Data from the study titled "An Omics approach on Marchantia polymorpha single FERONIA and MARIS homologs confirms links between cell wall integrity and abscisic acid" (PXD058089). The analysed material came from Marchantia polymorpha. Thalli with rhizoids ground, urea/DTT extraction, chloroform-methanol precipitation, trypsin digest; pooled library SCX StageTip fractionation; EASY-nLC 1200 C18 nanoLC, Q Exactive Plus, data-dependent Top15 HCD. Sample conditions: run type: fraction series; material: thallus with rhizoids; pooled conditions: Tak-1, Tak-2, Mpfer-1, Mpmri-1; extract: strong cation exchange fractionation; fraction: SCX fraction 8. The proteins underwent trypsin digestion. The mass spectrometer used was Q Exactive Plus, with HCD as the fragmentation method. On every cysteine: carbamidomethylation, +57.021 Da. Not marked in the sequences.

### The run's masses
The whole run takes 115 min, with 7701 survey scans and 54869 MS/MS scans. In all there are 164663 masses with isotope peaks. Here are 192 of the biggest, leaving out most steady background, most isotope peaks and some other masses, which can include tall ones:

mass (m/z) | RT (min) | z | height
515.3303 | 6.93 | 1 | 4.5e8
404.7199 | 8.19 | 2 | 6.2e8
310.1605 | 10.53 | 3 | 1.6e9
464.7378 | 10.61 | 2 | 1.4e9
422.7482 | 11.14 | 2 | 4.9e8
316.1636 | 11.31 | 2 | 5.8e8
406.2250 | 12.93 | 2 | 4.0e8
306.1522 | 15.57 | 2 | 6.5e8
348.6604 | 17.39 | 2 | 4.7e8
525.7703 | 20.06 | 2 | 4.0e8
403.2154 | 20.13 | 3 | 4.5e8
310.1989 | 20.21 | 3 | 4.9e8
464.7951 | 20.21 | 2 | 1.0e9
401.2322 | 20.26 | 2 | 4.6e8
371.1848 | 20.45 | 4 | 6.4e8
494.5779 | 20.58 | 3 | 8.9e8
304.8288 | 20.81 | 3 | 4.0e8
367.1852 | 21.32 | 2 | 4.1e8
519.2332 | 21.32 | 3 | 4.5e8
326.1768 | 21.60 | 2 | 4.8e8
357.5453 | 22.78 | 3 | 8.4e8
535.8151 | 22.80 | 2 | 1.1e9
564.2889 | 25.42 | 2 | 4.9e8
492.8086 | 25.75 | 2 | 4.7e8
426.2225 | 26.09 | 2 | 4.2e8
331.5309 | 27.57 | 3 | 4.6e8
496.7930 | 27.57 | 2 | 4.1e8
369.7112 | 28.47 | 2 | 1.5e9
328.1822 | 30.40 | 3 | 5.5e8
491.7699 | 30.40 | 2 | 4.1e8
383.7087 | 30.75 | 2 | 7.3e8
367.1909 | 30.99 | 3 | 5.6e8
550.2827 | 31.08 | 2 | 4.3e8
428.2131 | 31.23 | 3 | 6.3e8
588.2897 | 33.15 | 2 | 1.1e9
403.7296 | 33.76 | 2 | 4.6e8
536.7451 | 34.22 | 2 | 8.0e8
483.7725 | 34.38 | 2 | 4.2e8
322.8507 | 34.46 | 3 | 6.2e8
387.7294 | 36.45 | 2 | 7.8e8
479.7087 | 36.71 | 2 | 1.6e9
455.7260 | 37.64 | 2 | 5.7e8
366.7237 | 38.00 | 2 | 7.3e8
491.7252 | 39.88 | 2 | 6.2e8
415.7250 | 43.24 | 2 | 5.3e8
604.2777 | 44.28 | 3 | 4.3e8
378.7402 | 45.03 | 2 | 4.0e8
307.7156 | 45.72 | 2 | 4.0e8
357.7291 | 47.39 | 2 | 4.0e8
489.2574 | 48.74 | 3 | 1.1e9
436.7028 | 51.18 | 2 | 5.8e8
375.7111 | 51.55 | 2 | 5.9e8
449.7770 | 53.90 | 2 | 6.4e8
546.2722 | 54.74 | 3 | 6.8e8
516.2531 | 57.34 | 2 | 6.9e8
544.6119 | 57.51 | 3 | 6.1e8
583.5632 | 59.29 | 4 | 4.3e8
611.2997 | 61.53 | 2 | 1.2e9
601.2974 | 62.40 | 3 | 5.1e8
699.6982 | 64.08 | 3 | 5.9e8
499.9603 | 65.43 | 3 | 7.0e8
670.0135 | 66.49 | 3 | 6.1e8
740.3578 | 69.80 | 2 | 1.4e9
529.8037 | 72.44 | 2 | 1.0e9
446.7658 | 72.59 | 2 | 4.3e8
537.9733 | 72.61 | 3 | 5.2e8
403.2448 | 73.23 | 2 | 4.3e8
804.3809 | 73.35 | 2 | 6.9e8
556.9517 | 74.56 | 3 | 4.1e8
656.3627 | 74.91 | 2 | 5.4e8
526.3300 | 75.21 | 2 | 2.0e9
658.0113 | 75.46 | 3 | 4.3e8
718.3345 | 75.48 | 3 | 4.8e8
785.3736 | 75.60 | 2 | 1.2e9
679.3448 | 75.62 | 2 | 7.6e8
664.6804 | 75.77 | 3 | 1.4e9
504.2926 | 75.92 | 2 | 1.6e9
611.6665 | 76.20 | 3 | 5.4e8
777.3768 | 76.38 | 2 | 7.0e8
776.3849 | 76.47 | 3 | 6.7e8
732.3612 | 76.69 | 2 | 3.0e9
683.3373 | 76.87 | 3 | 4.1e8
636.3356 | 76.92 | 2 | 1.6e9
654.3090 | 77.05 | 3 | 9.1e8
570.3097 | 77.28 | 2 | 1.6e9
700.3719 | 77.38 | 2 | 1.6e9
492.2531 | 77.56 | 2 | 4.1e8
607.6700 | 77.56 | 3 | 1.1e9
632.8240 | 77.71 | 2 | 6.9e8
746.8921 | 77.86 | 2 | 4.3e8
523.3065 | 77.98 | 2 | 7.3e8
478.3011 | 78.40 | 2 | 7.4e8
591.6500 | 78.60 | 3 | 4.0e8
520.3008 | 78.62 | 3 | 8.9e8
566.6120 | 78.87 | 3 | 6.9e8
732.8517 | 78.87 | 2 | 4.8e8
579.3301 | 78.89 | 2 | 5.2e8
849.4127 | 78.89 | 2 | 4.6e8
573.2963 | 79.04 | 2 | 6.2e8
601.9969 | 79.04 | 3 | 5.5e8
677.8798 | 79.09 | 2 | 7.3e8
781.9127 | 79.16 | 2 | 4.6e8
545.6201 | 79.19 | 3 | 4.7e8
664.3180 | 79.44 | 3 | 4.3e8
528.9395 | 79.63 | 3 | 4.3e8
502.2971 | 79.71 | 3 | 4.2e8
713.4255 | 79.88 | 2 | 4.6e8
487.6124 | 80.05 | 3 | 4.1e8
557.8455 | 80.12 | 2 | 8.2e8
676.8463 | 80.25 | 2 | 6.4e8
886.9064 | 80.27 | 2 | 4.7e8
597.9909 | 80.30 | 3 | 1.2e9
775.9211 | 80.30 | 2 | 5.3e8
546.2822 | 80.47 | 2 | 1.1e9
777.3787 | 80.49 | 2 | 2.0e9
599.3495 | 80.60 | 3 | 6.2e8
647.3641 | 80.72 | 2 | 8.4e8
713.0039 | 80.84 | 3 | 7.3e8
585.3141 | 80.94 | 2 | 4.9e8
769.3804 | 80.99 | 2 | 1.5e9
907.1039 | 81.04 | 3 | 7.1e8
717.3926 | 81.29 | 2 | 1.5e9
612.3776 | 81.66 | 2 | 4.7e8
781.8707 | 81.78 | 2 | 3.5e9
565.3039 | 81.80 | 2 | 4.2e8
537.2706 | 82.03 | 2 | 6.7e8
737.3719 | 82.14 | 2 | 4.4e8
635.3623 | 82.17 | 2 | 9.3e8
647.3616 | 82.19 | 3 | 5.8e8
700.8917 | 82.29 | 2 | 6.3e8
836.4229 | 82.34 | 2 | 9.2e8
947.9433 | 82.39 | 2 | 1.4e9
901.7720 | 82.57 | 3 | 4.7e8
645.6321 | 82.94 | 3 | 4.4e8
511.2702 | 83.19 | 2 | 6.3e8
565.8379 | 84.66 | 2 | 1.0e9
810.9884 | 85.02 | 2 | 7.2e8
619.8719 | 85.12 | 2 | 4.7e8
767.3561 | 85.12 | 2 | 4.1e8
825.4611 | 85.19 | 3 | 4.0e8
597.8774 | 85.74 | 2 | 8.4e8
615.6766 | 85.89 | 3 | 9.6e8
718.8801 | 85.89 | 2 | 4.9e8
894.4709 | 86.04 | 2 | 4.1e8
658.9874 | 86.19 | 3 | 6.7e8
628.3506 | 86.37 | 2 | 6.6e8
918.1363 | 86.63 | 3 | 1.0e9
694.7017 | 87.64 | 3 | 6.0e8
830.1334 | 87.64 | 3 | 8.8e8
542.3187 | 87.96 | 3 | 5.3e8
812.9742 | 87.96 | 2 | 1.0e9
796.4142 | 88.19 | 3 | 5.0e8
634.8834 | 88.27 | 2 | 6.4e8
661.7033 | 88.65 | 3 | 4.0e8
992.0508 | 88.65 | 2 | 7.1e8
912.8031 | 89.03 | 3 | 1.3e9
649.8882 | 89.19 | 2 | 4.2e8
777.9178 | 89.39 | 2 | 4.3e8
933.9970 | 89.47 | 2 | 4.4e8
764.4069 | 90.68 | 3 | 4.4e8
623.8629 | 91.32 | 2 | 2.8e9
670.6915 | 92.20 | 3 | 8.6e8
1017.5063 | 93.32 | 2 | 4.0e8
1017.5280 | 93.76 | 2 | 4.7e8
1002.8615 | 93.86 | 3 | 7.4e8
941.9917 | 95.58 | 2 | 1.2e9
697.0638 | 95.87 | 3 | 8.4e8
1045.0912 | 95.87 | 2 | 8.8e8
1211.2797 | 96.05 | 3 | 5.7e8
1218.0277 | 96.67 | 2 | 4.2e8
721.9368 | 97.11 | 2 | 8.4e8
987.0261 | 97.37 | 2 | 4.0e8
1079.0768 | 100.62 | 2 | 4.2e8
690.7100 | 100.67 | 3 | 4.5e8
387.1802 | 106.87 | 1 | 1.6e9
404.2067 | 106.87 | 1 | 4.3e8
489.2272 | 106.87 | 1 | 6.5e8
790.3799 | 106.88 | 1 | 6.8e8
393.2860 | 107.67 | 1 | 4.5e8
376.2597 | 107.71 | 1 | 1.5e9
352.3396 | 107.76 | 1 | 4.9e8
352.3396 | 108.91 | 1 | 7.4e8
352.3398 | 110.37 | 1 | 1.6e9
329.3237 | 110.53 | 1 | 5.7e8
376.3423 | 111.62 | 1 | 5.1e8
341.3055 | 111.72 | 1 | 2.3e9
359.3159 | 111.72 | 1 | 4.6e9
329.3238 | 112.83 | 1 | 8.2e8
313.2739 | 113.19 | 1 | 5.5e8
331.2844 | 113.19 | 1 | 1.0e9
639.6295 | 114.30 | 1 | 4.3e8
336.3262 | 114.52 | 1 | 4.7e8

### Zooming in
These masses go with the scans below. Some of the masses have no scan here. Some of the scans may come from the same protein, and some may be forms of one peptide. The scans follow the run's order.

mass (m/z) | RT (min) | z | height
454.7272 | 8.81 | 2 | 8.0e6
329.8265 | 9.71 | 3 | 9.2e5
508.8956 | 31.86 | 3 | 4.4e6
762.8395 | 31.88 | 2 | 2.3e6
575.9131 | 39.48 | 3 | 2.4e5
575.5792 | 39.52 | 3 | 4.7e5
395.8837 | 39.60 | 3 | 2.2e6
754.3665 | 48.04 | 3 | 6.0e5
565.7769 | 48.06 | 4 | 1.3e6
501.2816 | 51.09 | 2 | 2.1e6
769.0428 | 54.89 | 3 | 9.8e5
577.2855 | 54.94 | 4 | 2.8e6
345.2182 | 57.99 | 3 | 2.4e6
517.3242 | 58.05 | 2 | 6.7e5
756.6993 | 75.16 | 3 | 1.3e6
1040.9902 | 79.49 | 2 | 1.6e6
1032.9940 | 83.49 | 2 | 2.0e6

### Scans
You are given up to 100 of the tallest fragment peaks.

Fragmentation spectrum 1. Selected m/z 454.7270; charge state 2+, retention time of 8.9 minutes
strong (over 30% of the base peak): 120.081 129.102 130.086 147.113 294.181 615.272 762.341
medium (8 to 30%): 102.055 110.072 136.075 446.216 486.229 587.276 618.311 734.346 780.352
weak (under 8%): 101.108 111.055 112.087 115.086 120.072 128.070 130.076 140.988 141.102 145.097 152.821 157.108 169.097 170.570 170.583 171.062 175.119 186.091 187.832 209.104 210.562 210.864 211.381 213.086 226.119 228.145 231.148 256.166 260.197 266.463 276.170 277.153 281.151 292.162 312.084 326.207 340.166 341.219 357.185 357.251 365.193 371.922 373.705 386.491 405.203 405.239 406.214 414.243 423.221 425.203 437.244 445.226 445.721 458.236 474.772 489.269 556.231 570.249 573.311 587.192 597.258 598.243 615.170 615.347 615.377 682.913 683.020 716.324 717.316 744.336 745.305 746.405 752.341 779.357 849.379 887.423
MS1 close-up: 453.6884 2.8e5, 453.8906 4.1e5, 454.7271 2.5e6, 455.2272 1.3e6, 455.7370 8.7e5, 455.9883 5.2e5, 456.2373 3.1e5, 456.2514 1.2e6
Top hit: RAEEEFK
P(correct): 99%
Lower-ranked matches: none
From: Transducin/WD40 repeat-like superfamily protein (Mp_6g18150, A0AAF6BT99)
Fragment annotation: 147.113 = y1, 294.181 = y2, 423.221 = y3, 752.341 = y6, 228.145 = b2, 357.185 = b3, 486.229 = b4, 615.272 = b5, 762.341 = b6, 129.102 = y1-H2O, 130.086 = y1-NH3, 276.170 = y2-H2O, 277.153 = y2-NH3, 597.258 = b5-H2O, 598.243 = b5-NH3, 744.336 = b6-H2O, 745.305 = b6-NH3, 458.236 = a4, 587.276 = a5, 734.346 = a6, 445.721 = p-H2O++, 446.216 = p-NH3++, 101.108 = K immonium, 102.055 = E immonium, 112.087 = R-NH3 immonium, 120.081 = F immonium

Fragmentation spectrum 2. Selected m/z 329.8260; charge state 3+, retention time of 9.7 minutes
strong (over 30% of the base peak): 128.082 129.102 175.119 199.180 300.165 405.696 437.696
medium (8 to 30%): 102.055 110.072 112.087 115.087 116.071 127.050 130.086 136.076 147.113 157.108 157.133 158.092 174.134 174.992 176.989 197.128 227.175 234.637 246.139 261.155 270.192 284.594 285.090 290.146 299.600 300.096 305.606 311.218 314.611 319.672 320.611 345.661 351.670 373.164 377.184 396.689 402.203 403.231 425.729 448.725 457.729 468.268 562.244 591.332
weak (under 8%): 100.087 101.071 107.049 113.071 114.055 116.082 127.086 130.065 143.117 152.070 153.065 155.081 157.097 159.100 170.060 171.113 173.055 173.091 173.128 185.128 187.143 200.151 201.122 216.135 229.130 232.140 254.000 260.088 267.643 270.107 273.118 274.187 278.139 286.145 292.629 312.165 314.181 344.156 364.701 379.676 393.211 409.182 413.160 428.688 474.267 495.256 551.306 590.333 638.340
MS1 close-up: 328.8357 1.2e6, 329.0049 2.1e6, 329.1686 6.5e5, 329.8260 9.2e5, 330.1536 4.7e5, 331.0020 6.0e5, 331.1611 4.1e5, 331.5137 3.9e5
Top hit: LGDSM(+15.99)HGVR
P(correct): 98%
Lower-ranked matches: none
From: Transducin/WD40 repeat-like superfamily protein (Mp_6g18150, A0AAF6BT99)
Fragment annotation: 175.119 = y1, 274.187 = y2, 468.268 = y4, 234.637 = y4++, 351.670 = y6++, 409.182 = y7++, 437.696 = y8++, 171.113 = b2, 157.108 = y1-H2O, 158.092 = y1-NH3, 314.181 = y3-NH3, 551.306 = y5-CH4SO, 638.340 = y6-CH4SO, 319.672 = y6-CH4SO++, 377.184 = y7-CH4SO++, 405.696 = y8-CH4SO++, 428.688 = y8-H2O++, 143.117 = a2, 260.088 = int(GDS), 110.072 = H immonium, 112.087 = R-NH3 immonium

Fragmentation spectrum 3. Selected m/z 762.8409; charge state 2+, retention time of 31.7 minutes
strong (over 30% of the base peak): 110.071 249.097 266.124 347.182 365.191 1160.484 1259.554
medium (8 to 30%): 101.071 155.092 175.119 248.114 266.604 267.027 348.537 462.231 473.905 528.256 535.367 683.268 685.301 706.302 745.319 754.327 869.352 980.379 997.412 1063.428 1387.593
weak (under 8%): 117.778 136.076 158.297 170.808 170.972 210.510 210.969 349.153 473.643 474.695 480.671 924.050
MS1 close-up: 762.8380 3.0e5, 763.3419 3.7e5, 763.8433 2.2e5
Top hit: HQVYQYEDETGR
P(correct): 99%
Lower-ranked matches: none
From: Transducin/WD40 repeat-like superfamily protein (Mp_6g18150, A0AAF6BT99)
Fragment annotation: 175.119 = y1, 462.231 = y4, 706.302 = y6, 869.352 = y7, 997.412 = y8, 1160.484 = y9, 1259.554 = y10, 1387.593 = y11, 266.124 = b2, 365.191 = b3, 528.256 = b4, 1063.428 = b8, 980.379 = y8-NH3, 685.301 = y11-H2O++, 248.114 = b2-H2O, 249.097 = b2-NH3, 347.182 = b3-H2O, 754.327 = p-NH3++, 101.071 = Q immonium, 110.071 = H immonium, 136.076 = Y immonium

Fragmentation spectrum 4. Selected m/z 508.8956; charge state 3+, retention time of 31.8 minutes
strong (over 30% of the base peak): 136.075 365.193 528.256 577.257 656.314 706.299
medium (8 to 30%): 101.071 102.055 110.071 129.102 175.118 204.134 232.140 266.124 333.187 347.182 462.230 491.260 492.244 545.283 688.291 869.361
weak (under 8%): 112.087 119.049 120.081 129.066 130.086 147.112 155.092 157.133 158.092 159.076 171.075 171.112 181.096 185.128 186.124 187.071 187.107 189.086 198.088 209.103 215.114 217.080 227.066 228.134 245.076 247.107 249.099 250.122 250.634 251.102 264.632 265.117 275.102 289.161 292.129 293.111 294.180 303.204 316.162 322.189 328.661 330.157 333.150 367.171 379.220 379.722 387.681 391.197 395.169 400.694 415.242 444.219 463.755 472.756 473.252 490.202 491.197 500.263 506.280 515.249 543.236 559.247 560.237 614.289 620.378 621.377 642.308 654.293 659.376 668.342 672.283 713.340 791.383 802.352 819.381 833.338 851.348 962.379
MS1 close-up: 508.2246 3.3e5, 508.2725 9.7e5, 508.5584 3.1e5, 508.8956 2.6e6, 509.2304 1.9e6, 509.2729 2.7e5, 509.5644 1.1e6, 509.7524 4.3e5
Same neutral mass as scan 3, in a different charge state and at about the same time. Shared peaks include that scan's b2, b3, b4, y1, y4, y6 and y7.
Top hit: HQVYQYEDETGR
P(correct): 99%
Lower-ranked matches: none
From: Transducin/WD40 repeat-like superfamily protein (Mp_6g18150, A0AAF6BT99)
Fragment annotation: 175.118 = y1, 232.140 = y2, 333.187 = y3, 462.230 = y4, 577.257 = y5, 706.299 = y6, 869.361 = y7, 266.124 = b2, 365.193 = b3, 528.256 = b4, 264.632 = b4++, 656.314 = b5, 328.661 = b5++, 819.381 = b6, 158.092 = y1-NH3, 215.114 = y2-NH3, 316.162 = y3-NH3, 444.219 = y4-H2O, 559.247 = y5-H2O, 688.291 = y6-H2O, 851.348 = y7-H2O, 249.099 = b2-NH3, 347.182 = b3-H2O, 802.352 = b6-NH3, 500.263 = a4, 791.383 = a6, 159.076 = int(TG), 217.080 = int(ED-CO), 227.066 = int(ED-H2O), 228.134 = int(QV), 245.076 = int(ED), 265.117 = int(YE-CO), 275.102 = int(YE-H2O), 292.129 = int(YQ), 293.111 = int(YE), 391.197 = int(QVY), 101.071 = Q immonium, 102.055 = E immonium, 110.071 = H immonium, 112.087 = R-NH3 immonium, 136.075 = Y immonium

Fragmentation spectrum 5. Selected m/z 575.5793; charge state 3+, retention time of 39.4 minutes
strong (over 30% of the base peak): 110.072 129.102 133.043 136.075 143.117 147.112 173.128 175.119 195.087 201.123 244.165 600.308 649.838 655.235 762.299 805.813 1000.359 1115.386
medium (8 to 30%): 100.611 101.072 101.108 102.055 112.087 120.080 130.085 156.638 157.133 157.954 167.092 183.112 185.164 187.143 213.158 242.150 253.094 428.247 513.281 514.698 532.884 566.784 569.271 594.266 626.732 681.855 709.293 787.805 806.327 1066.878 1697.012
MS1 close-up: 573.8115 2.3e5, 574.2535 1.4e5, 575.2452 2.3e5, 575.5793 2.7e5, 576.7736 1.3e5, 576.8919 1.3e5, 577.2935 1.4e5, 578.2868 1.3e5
Top hit: LSTIGHDMCDTCSAR selected as M+1
P(correct): 99%
Lower-ranked matches: none
From: Transducin/WD40 repeat-like superfamily protein (Mp_6g18150, A0AAF6BT99)
Fragment annotation: 175.119 = y1, 594.266 = y5, 709.293 = y6, 1000.359 = y8, 1115.386 = y9, 626.732 = y10++, 655.235 = y11++, 762.299 = y13++, 805.813 = y14++, 201.123 = b2, 183.112 = b2-H2O, 173.128 = a2, 110.072 = H immonium, 112.087 = R-NH3 immonium, 133.043 = C(cam) immonium

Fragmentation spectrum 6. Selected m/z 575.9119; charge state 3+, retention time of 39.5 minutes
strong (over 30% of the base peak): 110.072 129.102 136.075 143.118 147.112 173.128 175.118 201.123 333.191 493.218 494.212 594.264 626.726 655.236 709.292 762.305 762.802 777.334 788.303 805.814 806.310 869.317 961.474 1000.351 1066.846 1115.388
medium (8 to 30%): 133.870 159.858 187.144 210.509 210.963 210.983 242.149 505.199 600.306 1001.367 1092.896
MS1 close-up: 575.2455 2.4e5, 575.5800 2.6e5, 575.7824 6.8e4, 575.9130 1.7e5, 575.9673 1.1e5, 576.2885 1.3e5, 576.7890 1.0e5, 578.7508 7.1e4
Top hit: LSTIGHDMCDTCSAR selected as M+2
P(correct): 99%
Lower-ranked matches: none
From: Transducin/WD40 repeat-like superfamily protein (Mp_6g18150, A0AAF6BT99)
Fragment annotation: 175.118 = y1, 333.191 = y3, 493.218 = y4, 594.264 = y5, 709.292 = y6, 869.317 = y7, 1000.351 = y8, 1115.388 = y9, 626.726 = y10++, 655.236 = y11++, 762.305 = y13++, 805.814 = y14++, 201.123 = b2, 173.128 = a2, 110.072 = H immonium, 762.802 = y13++ isotope, 806.310 = y14++ isotope

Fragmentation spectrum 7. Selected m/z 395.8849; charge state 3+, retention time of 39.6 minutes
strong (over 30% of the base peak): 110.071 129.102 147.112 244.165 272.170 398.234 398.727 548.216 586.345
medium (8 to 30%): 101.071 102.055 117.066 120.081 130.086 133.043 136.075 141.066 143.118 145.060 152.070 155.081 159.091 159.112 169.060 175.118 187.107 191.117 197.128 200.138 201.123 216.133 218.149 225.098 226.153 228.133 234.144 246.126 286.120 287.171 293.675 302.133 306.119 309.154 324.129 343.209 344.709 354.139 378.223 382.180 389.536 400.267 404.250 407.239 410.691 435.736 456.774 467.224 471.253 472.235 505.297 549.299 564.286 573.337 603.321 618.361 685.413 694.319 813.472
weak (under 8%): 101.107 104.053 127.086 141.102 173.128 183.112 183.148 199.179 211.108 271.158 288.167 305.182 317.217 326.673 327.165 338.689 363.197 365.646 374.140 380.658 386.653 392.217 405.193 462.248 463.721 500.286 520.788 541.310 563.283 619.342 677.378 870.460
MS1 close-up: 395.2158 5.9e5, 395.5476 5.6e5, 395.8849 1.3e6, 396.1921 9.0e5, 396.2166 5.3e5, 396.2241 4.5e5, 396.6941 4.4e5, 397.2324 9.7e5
Top hit: EGSVQVWKPR
P(correct): 99%
Lower-ranked matches: none
From: Transducin/WD40 repeat-like superfamily protein (Mp_6g18150, A0AAF6BT99)
Fragment annotation: 175.118 = y1, 272.170 = y2, 400.267 = y3, 586.345 = y4, 293.675 = y4++, 685.413 = y5, 343.209 = y5++, 813.472 = y6, 407.239 = y6++, 456.774 = y7++, 500.286 = y8++, 398.727 = y6-NH3++, 169.060 = b2-H2O, 102.055 = a1, 101.071 = Q immonium, 101.107 = K immonium, 159.091 = W immonium

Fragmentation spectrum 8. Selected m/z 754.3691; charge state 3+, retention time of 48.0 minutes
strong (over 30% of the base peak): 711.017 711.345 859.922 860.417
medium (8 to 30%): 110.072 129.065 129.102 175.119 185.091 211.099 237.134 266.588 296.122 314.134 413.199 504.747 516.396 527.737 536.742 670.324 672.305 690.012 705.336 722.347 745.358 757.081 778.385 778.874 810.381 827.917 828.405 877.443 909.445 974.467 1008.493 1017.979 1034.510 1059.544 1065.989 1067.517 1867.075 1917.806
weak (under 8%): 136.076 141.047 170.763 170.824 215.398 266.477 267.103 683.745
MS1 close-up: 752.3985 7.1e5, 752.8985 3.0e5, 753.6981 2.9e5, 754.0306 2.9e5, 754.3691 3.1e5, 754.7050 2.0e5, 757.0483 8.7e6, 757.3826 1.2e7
Top hit: GAPSEVVLYRDPM(+15.99)GTHSAAER selected as M+2
P(correct): 85%
Lower-ranked matches: none
From: Transducin/WD40 repeat-like superfamily protein (Mp_6g18150, A0AAF6BT99)
Fragment annotation: 175.119 = y1, 670.324 = y6, 828.405 = y8, 536.742 = y10++, 672.305 = y12++, 810.381 = y14++, 859.922 = y15++, 909.445 = y16++, 129.065 = b2, 504.747 = y10-CH4SO++, 527.737 = y10-H2O++, 778.385 = y14-CH4SO++, 827.917 = y15-CH4SO++, 1008.493 = y18-H2O++, 296.122 = int(PSE-H2O), 314.134 = int(PSE), 413.199 = int(PSEV), 110.072 = H immonium, 136.076 = Y immonium, 860.417 = y15++ isotope

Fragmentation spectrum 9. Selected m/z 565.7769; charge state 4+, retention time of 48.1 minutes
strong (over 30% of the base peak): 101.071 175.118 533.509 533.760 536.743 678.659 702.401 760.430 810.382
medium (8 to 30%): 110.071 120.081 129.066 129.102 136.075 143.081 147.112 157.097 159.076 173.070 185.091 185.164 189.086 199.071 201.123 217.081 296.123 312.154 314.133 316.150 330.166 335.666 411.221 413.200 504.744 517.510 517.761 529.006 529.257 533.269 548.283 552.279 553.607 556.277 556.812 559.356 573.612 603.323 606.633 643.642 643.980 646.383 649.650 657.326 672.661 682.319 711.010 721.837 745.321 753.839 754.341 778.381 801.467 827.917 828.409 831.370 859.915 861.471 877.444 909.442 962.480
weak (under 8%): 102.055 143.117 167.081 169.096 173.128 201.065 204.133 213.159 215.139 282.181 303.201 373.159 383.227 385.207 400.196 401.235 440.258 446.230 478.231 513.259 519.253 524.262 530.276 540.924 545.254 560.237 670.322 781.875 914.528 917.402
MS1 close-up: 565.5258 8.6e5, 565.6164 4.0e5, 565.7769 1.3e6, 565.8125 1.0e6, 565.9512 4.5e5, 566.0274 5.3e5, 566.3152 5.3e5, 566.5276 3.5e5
Top hit: GAPSEVVLYRDPM(+15.99)GTHSAAER selected as M+1
P(correct): 95%
Lower-ranked matches: none
From: Transducin/WD40 repeat-like superfamily protein (Mp_6g18150, A0AAF6BT99)
Fragment annotation: 175.118 = y1, 446.230 = y4, 533.269 = y5, 670.322 = y6, 335.666 = y6++, 536.743 = y10++, 753.839 = y13++, 810.382 = y14++, 859.915 = y15++, 573.612 = y15+++, 909.442 = y16++, 606.633 = y16+++, 649.650 = y17+++, 678.659 = y18+++, 711.010 = y19+++, 533.509 = y19++++, 129.066 = b2, 754.341 = y7-NH3, 504.744 = y10-CH4SO++, 721.837 = y13-CH4SO++, 745.321 = y13-NH3++, 778.381 = y14-CH4SO++, 827.917 = y15-CH4SO++, 877.444 = y16-CH4SO++, 101.071 = a2, 296.123 = int(PSE-H2O), 314.133 = int(PSE), 316.150 = int(SEV), 413.200 = int(PSEV), 548.283 = int(LYRD), 102.055 = E immonium, 110.071 = H immonium, 136.075 = Y immonium, 533.760 = y19++++ isotope

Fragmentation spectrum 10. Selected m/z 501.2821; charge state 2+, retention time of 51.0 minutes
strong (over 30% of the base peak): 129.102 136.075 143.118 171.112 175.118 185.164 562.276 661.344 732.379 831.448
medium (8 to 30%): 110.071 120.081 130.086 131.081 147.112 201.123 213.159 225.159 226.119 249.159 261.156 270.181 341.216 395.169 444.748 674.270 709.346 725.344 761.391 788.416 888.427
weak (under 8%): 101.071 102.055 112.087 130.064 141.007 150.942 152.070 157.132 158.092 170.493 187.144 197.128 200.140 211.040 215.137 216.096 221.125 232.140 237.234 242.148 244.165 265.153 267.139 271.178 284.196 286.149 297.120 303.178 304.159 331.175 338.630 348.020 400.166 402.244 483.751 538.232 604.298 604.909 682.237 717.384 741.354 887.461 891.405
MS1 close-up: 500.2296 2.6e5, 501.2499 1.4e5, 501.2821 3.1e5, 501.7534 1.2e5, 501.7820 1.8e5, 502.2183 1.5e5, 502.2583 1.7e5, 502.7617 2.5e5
Top hit: GLVAVCVQR
P(correct): 99%
Lower-ranked matches: none
From: Transducin/WD40 repeat-like superfamily protein (Mp_6g18150, A0AAF6BT99)
Fragment annotation: 175.118 = y1, 303.178 = y2, 402.244 = y3, 562.276 = y4, 661.344 = y5, 331.175 = y5++, 732.379 = y6, 831.448 = y7, 171.112 = b2, 270.181 = b3, 341.216 = b4, 158.092 = y1-NH3, 286.149 = y2-NH3, 143.118 = a2, 185.164 = int(LV-CO), 213.159 = int(LV), 284.196 = int(LVA), 101.071 = Q immonium, 112.087 = R-NH3 immonium

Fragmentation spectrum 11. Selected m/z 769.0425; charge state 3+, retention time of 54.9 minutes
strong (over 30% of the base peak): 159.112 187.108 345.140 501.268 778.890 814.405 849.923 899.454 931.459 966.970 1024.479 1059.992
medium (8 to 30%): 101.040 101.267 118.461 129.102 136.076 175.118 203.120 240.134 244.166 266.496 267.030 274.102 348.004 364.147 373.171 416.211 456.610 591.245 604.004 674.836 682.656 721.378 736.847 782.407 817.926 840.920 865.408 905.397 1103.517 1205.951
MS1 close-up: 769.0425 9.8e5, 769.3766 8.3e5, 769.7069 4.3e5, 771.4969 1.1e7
Top hit: VSADAYAADGGHLM(+15.99)LSTKPEAGK
P(correct): 90%
Lower-ranked matches: none
From: Transducin/WD40 repeat-like superfamily protein (Mp_6g18150, A0AAF6BT99)
Fragment annotation: 501.268 = y5, 721.378 = y14++, 778.890 = y15++, 814.405 = y16++, 849.923 = y17++, 931.459 = y18++, 966.970 = y19++, 1024.479 = y20++, 1059.992 = y21++, 1103.517 = y22++, 187.108 = b2, 373.171 = b4, 129.102 = y1-H2O, 782.407 = y16-CH4SO++, 817.926 = y17-CH4SO++, 840.920 = y17-H2O++, 899.454 = y18-CH4SO++, 240.134 = b3-H2O, 159.112 = a2, 274.102 = int(SAD), 345.140 = int(SADA), 136.076 = Y immonium

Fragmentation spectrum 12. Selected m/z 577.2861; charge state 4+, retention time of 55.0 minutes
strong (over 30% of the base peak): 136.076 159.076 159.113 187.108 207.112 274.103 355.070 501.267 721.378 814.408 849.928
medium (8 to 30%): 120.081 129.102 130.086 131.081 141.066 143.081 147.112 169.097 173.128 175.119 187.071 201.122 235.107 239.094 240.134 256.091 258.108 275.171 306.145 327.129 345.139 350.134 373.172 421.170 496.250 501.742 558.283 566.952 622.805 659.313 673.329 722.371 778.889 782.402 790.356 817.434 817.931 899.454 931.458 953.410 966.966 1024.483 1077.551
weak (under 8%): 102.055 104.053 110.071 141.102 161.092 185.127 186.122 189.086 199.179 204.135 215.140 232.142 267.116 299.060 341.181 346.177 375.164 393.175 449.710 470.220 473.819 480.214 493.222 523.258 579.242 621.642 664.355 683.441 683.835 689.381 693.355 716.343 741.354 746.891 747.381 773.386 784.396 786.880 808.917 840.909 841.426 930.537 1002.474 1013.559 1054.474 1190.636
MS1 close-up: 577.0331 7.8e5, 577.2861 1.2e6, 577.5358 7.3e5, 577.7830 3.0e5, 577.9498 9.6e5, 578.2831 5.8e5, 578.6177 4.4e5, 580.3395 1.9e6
Top hit: VSADAYAADGGHLM(+15.99)LSTKPEAGK selected as M+1
P(correct): 99%
Lower-ranked matches: none
From: Transducin/WD40 repeat-like superfamily protein (Mp_6g18150, A0AAF6BT99)
Fragment annotation: 147.112 = y1, 204.135 = y2, 275.171 = y3, 501.267 = y5, 817.434 = y8, 1077.551 = y10, 1190.636 = y11, 664.355 = y12++, 721.378 = y14++, 778.889 = y15++, 814.408 = y16++, 849.928 = y17++, 566.952 = y17+++, 931.458 = y18++, 966.966 = y19++, 1024.483 = y20++, 187.108 = b2, 373.172 = b4, 129.102 = y1-H2O, 130.086 = y1-NH3, 186.122 = y2-H2O, 1013.559 = y10-CH4SO, 689.381 = y14-CH4SO++, 746.891 = y15-CH4SO++, 817.931 = y17-CH4SO++, 899.454 = y18-CH4SO++, 169.097 = b2-H2O, 240.134 = b3-H2O, 159.113 = a2, 131.081 = int(SA-CO), 141.066 = int(SA-H2O), 143.081 = int(AA), 159.076 = int(SA), 161.092 = int(ST-CO), 173.128 = int(LS-CO), 187.071 = int(AD), 189.086 = int(ST), 201.122 = int(LS), 207.112 = int(AY-CO), 235.107 = int(AY), 256.091 = int(SAD-H2O), 258.108 = int(ADA), 274.103 = int(SAD), 306.145 = int(AYA), 345.139 = int(SADA), 350.134 = int(DAY), 421.170 = int(ADAY), 102.055 = E immonium, 104.053 = M immonium, 110.071 = H immonium, 136.076 = Y immonium

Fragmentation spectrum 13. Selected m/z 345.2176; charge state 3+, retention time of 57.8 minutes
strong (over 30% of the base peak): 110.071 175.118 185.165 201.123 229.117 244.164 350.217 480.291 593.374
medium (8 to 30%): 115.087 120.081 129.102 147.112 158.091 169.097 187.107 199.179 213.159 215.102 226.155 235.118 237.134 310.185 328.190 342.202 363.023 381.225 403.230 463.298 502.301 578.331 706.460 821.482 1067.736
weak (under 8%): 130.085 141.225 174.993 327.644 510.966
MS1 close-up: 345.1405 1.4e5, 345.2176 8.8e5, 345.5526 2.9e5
Top hit: IVDLLVHPK
P(correct): 99%
Lower-ranked matches: none
From: Transducin/WD40 repeat-like superfamily protein (Mp_6g18150, A0AAF6BT99)
Fragment annotation: 147.112 = y1, 244.164 = y2, 381.225 = y3, 480.291 = y4, 593.374 = y5, 706.460 = y6, 821.482 = y7, 213.159 = b2, 129.102 = y1-H2O, 130.085 = y1-NH3, 226.155 = y2-H2O, 185.165 = a2, 187.107 = int(VD-CO), 201.123 = int(DL-CO), 215.102 = int(VD), 229.117 = int(DL), 235.118 = int(HP), 237.134 = int(VH), 342.202 = int(DLL), 350.217 = int(LVH), 463.298 = int(LLVH), 110.071 = H immonium

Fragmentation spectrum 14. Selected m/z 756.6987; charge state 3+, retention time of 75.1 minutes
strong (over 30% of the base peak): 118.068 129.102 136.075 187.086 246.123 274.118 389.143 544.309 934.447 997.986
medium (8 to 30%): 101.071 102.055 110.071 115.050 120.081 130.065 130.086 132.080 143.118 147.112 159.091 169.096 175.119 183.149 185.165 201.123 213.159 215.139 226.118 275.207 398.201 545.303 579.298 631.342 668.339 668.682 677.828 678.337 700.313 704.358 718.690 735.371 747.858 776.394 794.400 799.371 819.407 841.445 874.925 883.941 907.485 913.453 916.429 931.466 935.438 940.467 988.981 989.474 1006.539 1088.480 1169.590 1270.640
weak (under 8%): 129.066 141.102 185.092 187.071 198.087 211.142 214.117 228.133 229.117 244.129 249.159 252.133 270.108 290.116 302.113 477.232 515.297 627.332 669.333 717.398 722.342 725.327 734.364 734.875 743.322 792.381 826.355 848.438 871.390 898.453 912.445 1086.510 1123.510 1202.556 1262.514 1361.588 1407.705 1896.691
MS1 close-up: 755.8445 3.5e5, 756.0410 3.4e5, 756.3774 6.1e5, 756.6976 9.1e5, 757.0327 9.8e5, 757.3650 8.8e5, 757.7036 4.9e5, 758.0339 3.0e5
Top hit: SWDLETEHTYVLYSPGDKK
P(correct): 99%
Lower-ranked matches: none
From: Transducin/WD40 repeat-like superfamily protein (Mp_6g18150, A0AAF6BT99)
Fragment annotation: 147.112 = y1, 275.207 = y2, 544.309 = y5, 631.342 = y6, 794.400 = y7, 907.485 = y8, 1006.539 = y9, 1169.590 = y10, 1270.640 = y11, 1407.705 = y12, 704.358 = y12++, 819.407 = y14++, 883.941 = y15++, 940.467 = y16++, 997.986 = y17++, 274.118 = b2, 389.143 = b3, 1262.514 = b10, 1361.588 = b11, 129.102 = y1-H2O, 130.086 = y1-NH3, 776.394 = y7-H2O, 627.332 = y11-NH3++, 874.925 = y15-H2O++, 931.466 = y16-H2O++, 988.981 = y17-H2O++, 989.474 = y17-NH3++, 246.123 = a2, 185.092 = int(SP), 185.165 = int(VL-CO), 201.123 = int(DL-CO), 213.159 = int(VL), 229.117 = int(DL), 244.129 = int(DK), 270.108 = int(PGD), 302.113 = int(WD), 398.201 = int(PGDK), 102.055 = E immonium, 110.071 = H immonium, 136.075 = Y immonium, 159.091 = W immonium

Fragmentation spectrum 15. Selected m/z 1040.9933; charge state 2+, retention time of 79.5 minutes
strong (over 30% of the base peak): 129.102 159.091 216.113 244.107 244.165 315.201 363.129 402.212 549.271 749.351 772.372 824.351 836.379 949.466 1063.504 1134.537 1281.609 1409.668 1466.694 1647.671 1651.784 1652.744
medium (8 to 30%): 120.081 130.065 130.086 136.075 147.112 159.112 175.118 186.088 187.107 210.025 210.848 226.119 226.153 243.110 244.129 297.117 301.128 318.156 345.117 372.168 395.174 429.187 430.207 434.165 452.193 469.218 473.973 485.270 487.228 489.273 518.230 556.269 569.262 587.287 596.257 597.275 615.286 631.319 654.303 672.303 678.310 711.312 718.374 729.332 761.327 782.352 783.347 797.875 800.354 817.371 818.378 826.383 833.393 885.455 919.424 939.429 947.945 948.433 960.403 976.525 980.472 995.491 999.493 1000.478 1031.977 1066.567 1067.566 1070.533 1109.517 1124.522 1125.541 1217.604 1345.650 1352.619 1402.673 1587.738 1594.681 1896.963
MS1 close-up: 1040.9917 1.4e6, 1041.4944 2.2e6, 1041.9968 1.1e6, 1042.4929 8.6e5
Top hit: SVGWGQGGAFANLSAESM(+15.99)APK
P(correct): 99%
Lower-ranked matches: none
From: Transducin/WD40 repeat-like superfamily protein (Mp_6g18150, A0AAF6BT99)
Fragment annotation: 147.112 = y1, 244.165 = y2, 315.201 = y3, 549.271 = y5, 678.310 = y6, 749.351 = y7, 836.379 = y8, 949.466 = y9, 1063.504 = y10, 1134.537 = y11, 1281.609 = y12, 1409.668 = y14, 1466.694 = y15, 797.875 = y16++, 1651.784 = y17, 826.383 = y17++, 919.424 = y18++, 947.945 = y19++, 187.107 = b2, 244.129 = b3, 430.207 = b4, 487.228 = b5, 615.286 = b6, 672.303 = b7, 729.332 = b8, 800.354 = b9, 129.102 = y1-H2O, 130.086 = y1-NH3, 226.153 = y2-H2O, 485.270 = y5-CH4SO, 818.378 = y8-H2O, 1217.604 = y12-CH4SO, 817.371 = y17-H2O++, 939.429 = y19-NH3++, 226.119 = b3-H2O, 469.218 = b5-H2O, 597.275 = b6-H2O, 654.303 = b7-H2O, 711.312 = b8-H2O, 782.352 = b9-H2O, 783.347 = b9-NH3, 1000.478 = b11-H2O, 159.112 = a2, 402.212 = a4, 587.287 = a6, 772.372 = a9, 1031.977 = p-H2O++, 186.088 = int(GQ), 216.113 = int(GW-CO), 243.110 = int(GQG), 244.107 = int(GW), 301.128 = int(GWG), 372.168 = int(WGQ), 429.187 = int(GWGQ), 120.081 = F immonium, 159.091 = W immonium

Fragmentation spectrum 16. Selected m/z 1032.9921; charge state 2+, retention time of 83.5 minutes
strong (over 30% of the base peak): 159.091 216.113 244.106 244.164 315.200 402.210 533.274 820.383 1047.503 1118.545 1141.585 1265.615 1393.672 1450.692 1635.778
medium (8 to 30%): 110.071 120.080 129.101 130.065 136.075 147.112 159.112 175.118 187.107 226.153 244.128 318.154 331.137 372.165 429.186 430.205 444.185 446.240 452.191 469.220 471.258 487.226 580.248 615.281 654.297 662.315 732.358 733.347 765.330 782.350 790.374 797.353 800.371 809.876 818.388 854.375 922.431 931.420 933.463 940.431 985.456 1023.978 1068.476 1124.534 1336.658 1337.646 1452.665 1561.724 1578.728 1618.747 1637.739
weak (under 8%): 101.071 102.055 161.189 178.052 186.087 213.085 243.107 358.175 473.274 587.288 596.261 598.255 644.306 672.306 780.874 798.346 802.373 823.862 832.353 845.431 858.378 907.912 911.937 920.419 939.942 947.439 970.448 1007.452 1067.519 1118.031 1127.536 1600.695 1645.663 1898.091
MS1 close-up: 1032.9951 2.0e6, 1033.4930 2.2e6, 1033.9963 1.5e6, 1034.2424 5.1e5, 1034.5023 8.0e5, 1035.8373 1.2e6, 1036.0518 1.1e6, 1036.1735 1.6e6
Relative to scan 15, this peptide measures about 16.00 Da lighter. Shared peaks include that scan's b4, b5, b6, b7, b9, y1, y2 and y3. Moved by the same mass: that scan's y5 to 533.274, y6 to 662.315, y7 to 733.347, y8 to 820.383, y9 to 933.463.
Top hit: SVGWGQGGAFANLSAESMAPK
P(correct): 99%
Lower-ranked matches: none
From: Transducin/WD40 repeat-like superfamily protein (Mp_6g18150, A0AAF6BT99)
Fragment annotation: 147.112 = y1, 244.164 = y2, 315.200 = y3, 446.240 = y4, 533.274 = y5, 662.315 = y6, 733.347 = y7, 820.383 = y8, 933.463 = y9, 1047.503 = y10, 1118.545 = y11, 1265.615 = y12, 1336.658 = y13, 1393.672 = y14, 1450.692 = y15, 1635.778 = y17, 818.388 = y17++, 939.942 = y19++, 187.107 = b2, 244.128 = b3, 430.205 = b4, 487.226 = b5, 615.281 = b6, 672.306 = b7, 800.371 = b9, 947.439 = b10, 129.101 = y1-H2O, 226.153 = y2-H2O, 644.306 = y6-H2O, 802.373 = y8-H2O, 1561.724 = y16-NH3, 780.874 = y16-H2O++, 1618.747 = y17-NH3, 809.876 = y17-NH3++, 931.420 = y19-NH3++, 469.220 = b5-H2O, 598.255 = b6-NH3, 654.297 = b7-H2O, 782.350 = b9-H2O, 159.112 = a2, 402.210 = a4, 587.288 = a6, 1023.978 = p-H2O++, 186.087 = int(GQ), 216.113 = int(GW-CO), 243.107 = int(GQG), 244.106 = int(GW), 372.165 = int(WGQ), 429.186 = int(GWGQ), 101.071 = Q immonium, 102.055 = E immonium, 120.080 = F immonium, 159.091 = W immonium

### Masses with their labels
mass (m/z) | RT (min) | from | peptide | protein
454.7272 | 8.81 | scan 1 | RAEEEFK | Transducin/WD40 repeat-like superfamily protein (A0AAF6BT99)
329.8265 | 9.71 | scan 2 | LGDSM(+15.99)HGVR | Transducin/WD40 repeat-like superfamily protein (A0AAF6BT99)
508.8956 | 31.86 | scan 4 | HQVYQYEDETGR | Transducin/WD40 repeat-like superfamily protein (A0AAF6BT99)
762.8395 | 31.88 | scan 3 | HQVYQYEDETGR | Transducin/WD40 repeat-like superfamily protein (A0AAF6BT99)
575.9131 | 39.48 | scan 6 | LSTIGHDMCDTCSAR selected as M+2 | Transducin/WD40 repeat-like superfamily protein (A0AAF6BT99)
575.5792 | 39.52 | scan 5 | LSTIGHDMCDTCSAR selected as M+1 | Transducin/WD40 repeat-like superfamily protein (A0AAF6BT99)
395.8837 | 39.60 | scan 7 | EGSVQVWKPR | Transducin/WD40 repeat-like superfamily protein (A0AAF6BT99)
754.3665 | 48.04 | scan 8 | GAPSEVVLYRDPM(+15.99)GTHSAAER selected as M+2 | Transducin/WD40 repeat-like superfamily protein (A0AAF6BT99)
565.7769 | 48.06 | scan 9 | GAPSEVVLYRDPM(+15.99)GTHSAAER selected as M+1 | Transducin/WD40 repeat-like superfamily protein (A0AAF6BT99)
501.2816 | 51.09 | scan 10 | GLVAVCVQR | Transducin/WD40 repeat-like superfamily protein (A0AAF6BT99)
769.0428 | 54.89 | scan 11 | VSADAYAADGGHLM(+15.99)LSTKPEAGK | Transducin/WD40 repeat-like superfamily protein (A0AAF6BT99)
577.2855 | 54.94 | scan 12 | VSADAYAADGGHLM(+15.99)LSTKPEAGK selected as M+1 | Transducin/WD40 repeat-like superfamily protein (A0AAF6BT99)
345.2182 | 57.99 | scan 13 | IVDLLVHPK | Transducin/WD40 repeat-like superfamily protein (A0AAF6BT99)
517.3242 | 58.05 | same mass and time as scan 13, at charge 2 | IVDLLVHPK | Transducin/WD40 repeat-like superfamily protein (A0AAF6BT99)
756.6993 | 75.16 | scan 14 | SWDLETEHTYVLYSPGDKK | Transducin/WD40 repeat-like superfamily protein (A0AAF6BT99)
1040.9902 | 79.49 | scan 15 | SVGWGQGGAFANLSAESM(+15.99)APK | Transducin/WD40 repeat-like superfamily protein (A0AAF6BT99)
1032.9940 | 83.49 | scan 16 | SVGWGQGGAFANLSAESMAPK | Transducin/WD40 repeat-like superfamily protein (A0AAF6BT99)

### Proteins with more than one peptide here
- Scans 1, 2, 3, 4, 5, 6, 7, 8, 9, 10, 11, 12, 13, 14, 15 and 16: 11 peptides of Transducin/WD40 repeat-like superfamily protein (Mp_6g18150, A0AAF6BT99). These scans cover residues 52-63, 154-172, 336-345, 388-396, 600-620, 760-782, 1092-1112, 1243-1249, 1301-1309, 1658-1666 and 1690-1704 of its 1736 residues.